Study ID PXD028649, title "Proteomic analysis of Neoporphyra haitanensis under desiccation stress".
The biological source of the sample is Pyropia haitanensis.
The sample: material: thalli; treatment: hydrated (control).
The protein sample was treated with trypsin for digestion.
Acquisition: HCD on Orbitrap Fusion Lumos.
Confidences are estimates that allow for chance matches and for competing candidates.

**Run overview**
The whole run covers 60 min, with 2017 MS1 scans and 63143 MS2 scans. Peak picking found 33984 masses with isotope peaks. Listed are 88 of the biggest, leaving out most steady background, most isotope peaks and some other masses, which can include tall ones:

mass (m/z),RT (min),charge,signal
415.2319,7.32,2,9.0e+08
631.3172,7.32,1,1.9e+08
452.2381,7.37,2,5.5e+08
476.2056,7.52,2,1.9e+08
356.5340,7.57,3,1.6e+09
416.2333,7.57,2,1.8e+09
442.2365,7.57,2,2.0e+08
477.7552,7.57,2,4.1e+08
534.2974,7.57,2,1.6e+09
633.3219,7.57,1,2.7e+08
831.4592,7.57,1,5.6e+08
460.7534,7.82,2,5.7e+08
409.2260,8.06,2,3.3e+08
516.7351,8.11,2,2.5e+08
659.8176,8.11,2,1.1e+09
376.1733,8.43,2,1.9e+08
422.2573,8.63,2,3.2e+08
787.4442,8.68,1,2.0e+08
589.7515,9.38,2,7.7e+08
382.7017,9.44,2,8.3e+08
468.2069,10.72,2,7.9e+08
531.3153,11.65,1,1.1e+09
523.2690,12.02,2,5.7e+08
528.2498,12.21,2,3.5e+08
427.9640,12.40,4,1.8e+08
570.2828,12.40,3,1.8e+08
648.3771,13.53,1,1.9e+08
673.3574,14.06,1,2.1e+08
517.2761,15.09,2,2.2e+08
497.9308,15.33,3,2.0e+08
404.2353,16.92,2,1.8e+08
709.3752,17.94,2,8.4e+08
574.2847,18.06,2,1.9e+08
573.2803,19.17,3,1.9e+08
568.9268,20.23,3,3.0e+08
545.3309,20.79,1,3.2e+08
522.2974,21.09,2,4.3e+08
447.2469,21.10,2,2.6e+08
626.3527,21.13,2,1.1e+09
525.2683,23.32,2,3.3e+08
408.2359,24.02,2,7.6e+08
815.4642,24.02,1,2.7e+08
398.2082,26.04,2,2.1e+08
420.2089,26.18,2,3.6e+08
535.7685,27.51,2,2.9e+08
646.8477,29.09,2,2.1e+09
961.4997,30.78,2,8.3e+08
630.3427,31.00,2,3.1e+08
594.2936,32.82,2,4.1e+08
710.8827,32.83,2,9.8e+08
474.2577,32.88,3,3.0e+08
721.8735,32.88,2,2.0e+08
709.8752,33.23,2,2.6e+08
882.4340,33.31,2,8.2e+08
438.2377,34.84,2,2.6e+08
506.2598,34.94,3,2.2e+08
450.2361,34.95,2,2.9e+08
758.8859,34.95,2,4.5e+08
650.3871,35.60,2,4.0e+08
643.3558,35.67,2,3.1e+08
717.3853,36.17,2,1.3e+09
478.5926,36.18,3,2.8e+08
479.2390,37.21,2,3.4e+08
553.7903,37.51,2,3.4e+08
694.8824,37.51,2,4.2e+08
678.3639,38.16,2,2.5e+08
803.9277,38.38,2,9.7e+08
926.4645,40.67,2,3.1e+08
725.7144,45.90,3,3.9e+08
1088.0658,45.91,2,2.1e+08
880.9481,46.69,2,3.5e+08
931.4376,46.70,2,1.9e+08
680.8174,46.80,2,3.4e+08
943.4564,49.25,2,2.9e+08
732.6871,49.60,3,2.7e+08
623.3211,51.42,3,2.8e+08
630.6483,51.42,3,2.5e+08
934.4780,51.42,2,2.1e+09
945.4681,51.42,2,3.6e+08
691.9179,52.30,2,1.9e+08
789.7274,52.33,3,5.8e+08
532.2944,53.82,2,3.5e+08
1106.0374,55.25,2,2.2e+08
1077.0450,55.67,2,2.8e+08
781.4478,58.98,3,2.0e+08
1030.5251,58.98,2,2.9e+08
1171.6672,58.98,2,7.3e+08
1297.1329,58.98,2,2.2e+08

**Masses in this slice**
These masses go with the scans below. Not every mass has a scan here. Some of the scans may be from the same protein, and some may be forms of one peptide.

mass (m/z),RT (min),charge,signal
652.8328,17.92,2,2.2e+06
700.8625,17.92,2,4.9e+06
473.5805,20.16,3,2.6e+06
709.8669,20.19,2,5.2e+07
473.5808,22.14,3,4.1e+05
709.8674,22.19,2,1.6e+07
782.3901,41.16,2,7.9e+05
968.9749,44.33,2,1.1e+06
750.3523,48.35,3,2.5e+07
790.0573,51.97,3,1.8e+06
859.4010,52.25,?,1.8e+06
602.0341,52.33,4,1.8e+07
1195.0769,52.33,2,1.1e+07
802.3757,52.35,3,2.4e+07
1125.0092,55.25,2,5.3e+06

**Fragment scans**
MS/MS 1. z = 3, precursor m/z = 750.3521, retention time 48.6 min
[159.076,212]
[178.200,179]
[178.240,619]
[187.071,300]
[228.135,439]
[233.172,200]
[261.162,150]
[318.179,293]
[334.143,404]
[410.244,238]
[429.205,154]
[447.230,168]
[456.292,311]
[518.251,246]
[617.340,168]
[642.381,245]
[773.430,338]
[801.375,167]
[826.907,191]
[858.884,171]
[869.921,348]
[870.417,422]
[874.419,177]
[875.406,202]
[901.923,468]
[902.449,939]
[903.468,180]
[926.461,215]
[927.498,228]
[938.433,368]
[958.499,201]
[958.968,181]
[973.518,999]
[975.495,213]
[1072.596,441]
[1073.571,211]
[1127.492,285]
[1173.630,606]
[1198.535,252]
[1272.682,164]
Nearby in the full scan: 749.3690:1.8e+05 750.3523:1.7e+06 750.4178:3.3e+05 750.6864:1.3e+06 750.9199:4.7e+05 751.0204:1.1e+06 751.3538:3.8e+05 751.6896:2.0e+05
Peak identities: 318.179: y3 +GNK | 518.251: y5 +AE | 938.433: y9 | 801.375: y15++ | 901.923: y17++ +SN | 187.071: b2 +GE | 334.143: b3 +F | 447.230: b4 +L | 1127.492: b10 | 1198.535: b11 +A | 869.921: y17-CH4SO++ | 429.205: b4-H2O | 159.076: a2 | 870.417: y17-CH4SO++ iso1
Peptide candidates:
1) GEFLSNTQLDALSSM(ox)VAEGNK plus a sodium ion in place of a proton (+21.982 Da), site not determined, probability 0.40

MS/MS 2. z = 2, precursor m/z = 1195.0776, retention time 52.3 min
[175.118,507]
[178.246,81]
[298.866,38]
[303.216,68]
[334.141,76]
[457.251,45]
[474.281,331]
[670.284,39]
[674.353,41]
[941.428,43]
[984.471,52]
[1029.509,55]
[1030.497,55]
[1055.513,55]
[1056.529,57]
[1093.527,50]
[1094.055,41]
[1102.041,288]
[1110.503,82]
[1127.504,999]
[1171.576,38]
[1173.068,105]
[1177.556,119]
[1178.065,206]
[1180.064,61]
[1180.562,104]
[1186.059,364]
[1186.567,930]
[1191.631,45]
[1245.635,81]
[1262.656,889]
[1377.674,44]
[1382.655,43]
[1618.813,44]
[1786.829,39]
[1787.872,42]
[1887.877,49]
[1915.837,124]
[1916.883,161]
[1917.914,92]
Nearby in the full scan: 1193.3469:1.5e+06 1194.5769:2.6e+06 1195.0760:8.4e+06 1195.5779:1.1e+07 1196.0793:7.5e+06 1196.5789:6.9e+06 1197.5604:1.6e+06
Peak identities: no assignments
Peptide candidates: unassigned

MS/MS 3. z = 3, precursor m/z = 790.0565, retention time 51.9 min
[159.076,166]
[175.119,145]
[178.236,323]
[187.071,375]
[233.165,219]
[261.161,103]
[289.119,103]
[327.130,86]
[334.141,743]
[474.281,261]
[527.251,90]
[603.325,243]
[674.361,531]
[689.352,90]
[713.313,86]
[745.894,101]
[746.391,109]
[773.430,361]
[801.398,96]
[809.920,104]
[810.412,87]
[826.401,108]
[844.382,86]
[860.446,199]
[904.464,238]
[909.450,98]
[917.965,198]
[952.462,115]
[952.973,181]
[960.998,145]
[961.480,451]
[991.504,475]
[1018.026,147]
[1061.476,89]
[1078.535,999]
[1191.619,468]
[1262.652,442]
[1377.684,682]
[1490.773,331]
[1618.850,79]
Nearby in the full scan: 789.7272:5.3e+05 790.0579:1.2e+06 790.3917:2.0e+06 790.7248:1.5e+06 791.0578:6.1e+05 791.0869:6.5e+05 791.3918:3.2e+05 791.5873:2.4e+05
Peak identities: 175.119: y1 +R | 474.281: y4 +GNK | 603.325: y5 +E | 674.361: y6 +A | 773.430: y7 +V | 904.464: y8 +M | 991.504: y9 +S | 1078.535: y10 +S | 1191.619: y11 +L | 1262.652: y12 +A | 1377.684: y13 +D | 689.352: y13++ | 1490.773: y14 +L | 745.894: y14++ | 1618.850: y15 +Q | 809.920: y15++ | 860.446: y16++ +T | 917.965: y17++ +N(deam) | 961.480: y18++ +S | 1018.026: y19++ +L | 187.071: b2 +GE | 334.141: b3 +F | 801.398: y15-NH3++ | 909.450: y17-NH3++ | 952.462: y18-H2O++ | 952.973: y18-NH3++ | 159.076: a2 | 233.165: internal FL-CO | 261.161: internal FL | 746.391: y14++ iso1
Peptide candidates:
1) GEFLSN(deam)TQLDALSSMVAEGNKR, probability 0.98

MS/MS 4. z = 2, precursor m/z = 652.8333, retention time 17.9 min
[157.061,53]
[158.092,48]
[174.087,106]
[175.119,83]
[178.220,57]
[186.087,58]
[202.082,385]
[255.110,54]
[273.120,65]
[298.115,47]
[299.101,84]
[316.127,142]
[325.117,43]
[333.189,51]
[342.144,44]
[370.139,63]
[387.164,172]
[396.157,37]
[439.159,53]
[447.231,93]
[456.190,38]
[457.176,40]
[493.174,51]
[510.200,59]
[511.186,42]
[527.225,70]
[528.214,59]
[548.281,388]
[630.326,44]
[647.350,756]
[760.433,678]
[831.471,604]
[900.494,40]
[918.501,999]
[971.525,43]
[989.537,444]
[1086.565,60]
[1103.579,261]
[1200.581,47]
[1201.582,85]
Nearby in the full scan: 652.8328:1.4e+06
Peak identities: 175.119: y1 +R | 333.189: y3 +SA | 447.231: y4 +N | 548.281: y5 +T | 647.350: y6 +V | 760.433: y7 +I | 831.471: y8 +A | 918.501: y9 +S | 989.537: y10 +A | 1103.579: y11 +N | 202.082: b2 +NS | 316.127: b3 +N | 387.164: b4 +A | 158.092: y1-NH3 | 630.326: y6-NH3 | 900.494: y9-H2O | 971.525: y10-H2O | 1086.565: y11-NH3 | 298.115: b3-H2O | 299.101: b3-NH3 | 370.139: b4-NH3 | 527.225: b6-H2O | 174.087: a2 | 186.087: internal NA | 255.110: internal SNA-H2O | 273.120: internal SNA
Peptide candidates:
1) NSNASAIVTNSAR, probability 0.99

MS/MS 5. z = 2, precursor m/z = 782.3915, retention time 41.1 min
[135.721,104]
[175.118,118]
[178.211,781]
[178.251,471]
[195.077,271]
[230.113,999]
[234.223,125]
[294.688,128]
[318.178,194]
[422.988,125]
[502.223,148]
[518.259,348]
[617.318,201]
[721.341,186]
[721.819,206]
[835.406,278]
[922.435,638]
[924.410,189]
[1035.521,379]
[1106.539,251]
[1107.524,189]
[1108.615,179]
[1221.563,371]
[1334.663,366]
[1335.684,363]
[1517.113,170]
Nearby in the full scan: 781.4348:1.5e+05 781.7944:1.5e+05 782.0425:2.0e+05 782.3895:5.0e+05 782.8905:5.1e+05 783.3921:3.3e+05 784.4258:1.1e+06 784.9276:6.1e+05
Peak identities: 318.178: y3 +GNK | 518.259: y5 +AE | 617.318: y6 +V | 835.406: y8 +SM | 922.435: y9 +S | 1035.521: y10 +L | 1106.539: y11 +A | 1221.563: y12 +D | 1334.663: y13 +L | 230.113: b2 +TQ
Peptide candidates:
1) TQLDALSSMVAEGNK, probability 0.99

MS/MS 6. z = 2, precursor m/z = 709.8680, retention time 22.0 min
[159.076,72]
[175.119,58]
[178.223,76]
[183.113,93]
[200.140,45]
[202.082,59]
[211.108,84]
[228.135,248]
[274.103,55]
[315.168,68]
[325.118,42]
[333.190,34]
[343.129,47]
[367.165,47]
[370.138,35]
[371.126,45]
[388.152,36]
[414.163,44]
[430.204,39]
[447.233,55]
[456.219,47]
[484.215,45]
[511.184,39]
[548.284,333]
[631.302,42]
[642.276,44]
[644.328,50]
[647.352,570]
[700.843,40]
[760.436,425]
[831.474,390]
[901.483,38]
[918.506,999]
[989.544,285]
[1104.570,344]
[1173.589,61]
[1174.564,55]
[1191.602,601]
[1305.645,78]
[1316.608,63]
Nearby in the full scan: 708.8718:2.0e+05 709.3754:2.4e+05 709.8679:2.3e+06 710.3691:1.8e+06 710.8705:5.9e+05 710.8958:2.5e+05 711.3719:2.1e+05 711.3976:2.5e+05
Against scan 4, this peptide measures about 114.07 Da heavier. The peaks in common include scan 4's y3, y4, y5, y6, y7, y8, y9 and y10.
Peak identities: 175.119: y1 +R | 333.190: y3 +SA | 447.233: y4 +N | 548.284: y5 +T | 647.352: y6 +V | 760.436: y7 +I | 831.474: y8 +A | 918.506: y9 +S | 989.544: y10 +A | 1104.570: y11 +N(deam) | 1191.602: y12 +S | 1305.645: y13 +N | 228.135: b2 +IN | 315.168: b3 +S | 1173.589: b12 | 430.204: y4-NH3 | 901.483: y9-NH3 | 644.328: y13-H2O++ | 211.108: b2-NH3 | 642.276: b7-NH3 | 200.140: a2 | 159.076: internal AS | 202.082: internal NS | 274.103: internal SN(deam)A | 388.152: internal NSN(deam)A
Peptide candidates:
1) INSN(deam)ASAIVTNSAR, probability 0.99

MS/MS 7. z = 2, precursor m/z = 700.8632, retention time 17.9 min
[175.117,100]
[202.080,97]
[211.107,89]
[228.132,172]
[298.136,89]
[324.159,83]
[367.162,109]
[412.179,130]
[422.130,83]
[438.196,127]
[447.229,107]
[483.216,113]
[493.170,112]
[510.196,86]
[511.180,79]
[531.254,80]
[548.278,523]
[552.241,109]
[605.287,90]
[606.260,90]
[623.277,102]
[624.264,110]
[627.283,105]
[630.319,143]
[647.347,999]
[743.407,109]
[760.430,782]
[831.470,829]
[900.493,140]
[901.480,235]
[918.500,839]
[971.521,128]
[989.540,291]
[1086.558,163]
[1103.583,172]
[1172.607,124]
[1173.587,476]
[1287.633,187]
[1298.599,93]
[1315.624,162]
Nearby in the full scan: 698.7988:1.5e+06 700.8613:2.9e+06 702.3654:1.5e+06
Against scan 6, this peptide measures about 18.01 Da lighter. Shared peaks include that scan's y1, y4, y5, y6, y7, y8, y9 and y10. Shifted by that mass: scan 6's y11 to 1086.558, y12 to 1173.587, y13 to 1287.633.
Peak identities: 175.117: y1 +R | 447.229: y4 +NSA | 548.278: y5 +T | 647.347: y6 +V | 760.430: y7 +I | 831.470: y8 +A | 918.500: y9 +S | 989.540: y10 +A | 1086.558: y11 +N(-nh3) | 1173.587: y12 +S | 1287.633: y13 +N | 228.132: b2 +IN | 412.179: b4 +SN(-nh3) | 483.216: b5 +A | 531.254: y5-NH3 | 630.319: y6-NH3 | 743.407: y7-NH3 | 900.493: y9-H2O | 901.480: y9-NH3 | 971.521: y10-H2O | 211.107: b2-NH3 | 298.136: b3-NH3 | 552.241: b6-H2O | 623.277: b7-H2O | 624.264: b7-NH3 | 202.080: internal NS
Peptide candidates:
1) INSN(-nh3)ASAIVTNSAR, probability 0.65

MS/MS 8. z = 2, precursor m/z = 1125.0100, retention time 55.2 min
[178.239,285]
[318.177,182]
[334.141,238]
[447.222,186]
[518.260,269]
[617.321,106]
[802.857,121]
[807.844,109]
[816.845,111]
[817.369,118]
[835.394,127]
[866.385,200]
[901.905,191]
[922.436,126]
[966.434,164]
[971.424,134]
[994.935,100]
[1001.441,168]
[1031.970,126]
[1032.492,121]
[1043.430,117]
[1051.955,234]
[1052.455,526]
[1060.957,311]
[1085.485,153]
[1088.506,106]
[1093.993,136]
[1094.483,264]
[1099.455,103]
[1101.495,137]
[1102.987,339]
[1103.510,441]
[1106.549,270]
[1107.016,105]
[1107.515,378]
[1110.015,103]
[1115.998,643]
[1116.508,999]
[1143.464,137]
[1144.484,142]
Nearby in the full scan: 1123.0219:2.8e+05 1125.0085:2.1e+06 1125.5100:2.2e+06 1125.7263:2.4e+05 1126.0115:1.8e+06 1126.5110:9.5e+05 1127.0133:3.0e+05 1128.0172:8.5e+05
Peak identities: 318.177: y3 +GNK | 518.260: y5 +AE | 617.321: y6 +V | 835.394: y8 +SM | 922.436: y9 +S | 1106.549: y11 +AL | 901.905: y17++ | 1031.970: y19++ +FL | 334.141: b3 +GEF | 447.222: b4 +L | 1143.464: b10 | 1115.998: p-H2O++ | 1116.508: p-NH3++
Peptide candidates:
1) GEFLSNTQLDALSSMVAEGNK plus a calcium ion in place of two protons (+37.947 Da), site not determined, probability 0.40

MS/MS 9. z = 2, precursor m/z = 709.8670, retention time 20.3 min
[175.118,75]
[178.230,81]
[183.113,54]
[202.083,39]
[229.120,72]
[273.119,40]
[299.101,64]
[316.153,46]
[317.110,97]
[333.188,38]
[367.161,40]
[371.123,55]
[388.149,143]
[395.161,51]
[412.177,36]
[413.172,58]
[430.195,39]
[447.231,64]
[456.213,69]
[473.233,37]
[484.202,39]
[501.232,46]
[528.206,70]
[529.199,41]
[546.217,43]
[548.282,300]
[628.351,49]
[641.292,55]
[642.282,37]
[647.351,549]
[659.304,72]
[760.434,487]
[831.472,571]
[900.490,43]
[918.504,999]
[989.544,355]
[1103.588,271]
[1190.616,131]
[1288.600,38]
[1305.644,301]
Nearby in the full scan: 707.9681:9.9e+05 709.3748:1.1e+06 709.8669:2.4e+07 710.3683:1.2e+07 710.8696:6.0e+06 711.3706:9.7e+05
The same precursor as scan 6, but 2 min earlier. A modification may sit on another residue here, which would move the fragments between the two sites. Shared peaks include scan 6's y4, y5, y6, y7, y8, y9, y10 and y13.
Peak identities: 175.118: y1 +R | 333.188: y3 +SA | 447.231: y4 +N | 548.282: y5 +T | 647.351: y6 +V | 760.434: y7 +I | 831.472: y8 +A | 918.504: y9 +S | 989.544: y10 +A | 1103.588: y11 +N | 1190.616: y12 +S | 1305.644: y13 +N(deam) | 229.120: b2 +IN(deam) | 316.153: b3 +S | 430.195: b4 +N | 501.232: b5 +A | 659.304: b7 +SA | 900.490: y9-H2O | 413.172: b4-NH3 | 484.202: b5-NH3 | 641.292: b7-H2O | 642.282: b7-NH3 | 202.083: internal SN | 273.119: internal SNA | 299.101: internal N(deam)SN-H2O | 317.110: internal N(deam)SN | 388.149: internal N(deam)SNA
Peptide candidates:
1) IN(deam)SNASAIVTNSAR, probability 0.99

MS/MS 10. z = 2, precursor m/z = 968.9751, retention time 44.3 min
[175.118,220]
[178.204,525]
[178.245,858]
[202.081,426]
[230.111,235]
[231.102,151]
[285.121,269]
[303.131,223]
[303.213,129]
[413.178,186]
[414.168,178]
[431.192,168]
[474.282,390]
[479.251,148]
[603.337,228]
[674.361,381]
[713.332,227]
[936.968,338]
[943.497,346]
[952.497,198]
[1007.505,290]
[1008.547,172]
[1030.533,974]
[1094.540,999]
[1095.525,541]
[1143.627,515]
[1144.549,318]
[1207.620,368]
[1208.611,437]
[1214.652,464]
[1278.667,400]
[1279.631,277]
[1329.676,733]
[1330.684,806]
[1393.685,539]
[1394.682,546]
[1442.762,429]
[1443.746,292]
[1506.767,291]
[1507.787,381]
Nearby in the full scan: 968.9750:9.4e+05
Compared with scan 3, this peptide measures about 431.21 Da lighter. Shared peaks include that scan's y1, y4, y5 and y6.
Peak identities: 175.118: y1 +R | 303.213: y2 +K | 474.282: y4 +GN | 603.337: y5 +E | 674.361: y6 +A | 1007.505: y9 +SM(ox)V | 1094.540: y10 +S | 1207.620: y11 +L | 1278.667: y12 +A | 1393.685: y13 +D | 1506.767: y14 +L | 202.081: b2 +SN | 303.131: b3 +T | 431.192: b4 +Q | 943.497: y9-CH4SO | 1030.533: y10-CH4SO | 1143.627: y11-CH4SO | 1214.652: y12-CH4SO | 1442.762: y14-CH4SO | 285.121: b3-H2O | 413.178: b4-H2O | 414.168: b4-NH3 | 1394.682: y13 iso1
Peptide candidates:
1) SNTQLDALSSM(ox)VAEGNKR, probability 0.99

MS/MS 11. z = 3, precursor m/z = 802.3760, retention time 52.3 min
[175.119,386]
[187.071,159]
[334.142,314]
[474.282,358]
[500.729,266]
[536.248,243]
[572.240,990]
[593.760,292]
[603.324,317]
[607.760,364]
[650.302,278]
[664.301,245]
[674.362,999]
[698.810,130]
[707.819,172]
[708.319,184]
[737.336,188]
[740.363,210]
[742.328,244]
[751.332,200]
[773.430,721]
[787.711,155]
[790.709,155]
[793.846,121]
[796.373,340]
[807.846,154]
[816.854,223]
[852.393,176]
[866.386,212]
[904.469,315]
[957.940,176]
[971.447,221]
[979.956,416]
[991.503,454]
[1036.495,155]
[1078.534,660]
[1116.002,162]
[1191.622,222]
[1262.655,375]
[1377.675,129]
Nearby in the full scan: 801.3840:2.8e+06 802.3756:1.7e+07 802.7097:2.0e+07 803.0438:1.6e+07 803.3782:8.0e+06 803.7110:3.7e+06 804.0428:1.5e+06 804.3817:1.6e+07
Relative to scan 3, this peptide measures about 36.96 Da heavier. Recurring here: scan 3's y5, y6, y7, y8, y9, y10, y11 and y12. Shifted by that mass, divided by the ion's charge: that scan's y18++ to 979.956, y19++ to 1036.495.
Peak identities: 175.119: y1 +R | 474.282: y4 +GNK | 603.324: y5 +E | 674.362: y6 +A | 773.430: y7 +V | 904.469: y8 +M | 991.503: y9 +S | 1078.534: y10 +S | 1191.622: y11 +L | 1262.655: y12 +A | 708.319: y13++ +D(ca) | 979.956: y18++ | 1036.495: y19++ +L | 187.071: b2 +GE | 334.142: b3 +F | 1116.002: b21++ | 971.447: y18-NH3++ | 796.373: p-H2O+++
Peptide candidates:
1) GEFLSNTQLDALSSMVAEGNKR with a calcium ion in place of two protons (+37.947 Da); the site is not settled, probability 0.90

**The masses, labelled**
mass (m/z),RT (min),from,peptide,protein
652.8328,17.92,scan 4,NSNASAIVTNSAR,cpcB
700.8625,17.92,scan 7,INSN(-nh3)ASAIVTNSAR (uncertain),"cpcB, if the peptide is right"
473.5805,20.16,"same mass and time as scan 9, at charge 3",IN(deam)SNASAIVTNSAR,cpcB
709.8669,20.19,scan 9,IN(deam)SNASAIVTNSAR,cpcB
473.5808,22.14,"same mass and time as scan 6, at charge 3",INSN(deam)ASAIVTNSAR,cpcB
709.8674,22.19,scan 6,INSN(deam)ASAIVTNSAR,cpcB
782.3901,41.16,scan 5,TQLDALSSMVAEGNK,cpcB
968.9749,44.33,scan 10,SNTQLDALSSM(ox)VAEGNKR,cpcB
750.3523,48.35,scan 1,GEFLSNTQLDALSSM(ox)VAEGNK with a sodium ion in place of a proton (+21.982 Da); the site is not settled (only a guess),"cpcB, if the peptide is right"
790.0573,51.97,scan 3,GEFLSN(deam)TQLDALSSMVAEGNKR,cpcB
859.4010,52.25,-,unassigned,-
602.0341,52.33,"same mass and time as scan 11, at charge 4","GEFLSNTQLDALSSMVAEGNKR plus a calcium ion in place of two protons (+37.947 Da), site not determined",cpcB
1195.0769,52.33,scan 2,unassigned,-
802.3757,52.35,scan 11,GEFLSNTQLDALSSMVAEGNKR with a calcium ion in place of two protons (+37.947 Da) (unlocalised),cpcB
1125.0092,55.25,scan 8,"GEFLSNTQLDALSSMVAEGNK plus a calcium ion in place of two protons (+37.947 Da), site not determined (only a guess)","cpcB, if the peptide is right"

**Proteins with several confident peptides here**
- Scans 3, 4, 5, 6, 9, 10 and 11: 5 peptides of C-phycocyanin beta chain (cpcB, Q1XDB0, Pyropia yezoensis). These scans cover residues 16-37 and 44-57 of its 172 residues. Scans 1, 7 and 8 may belong here too.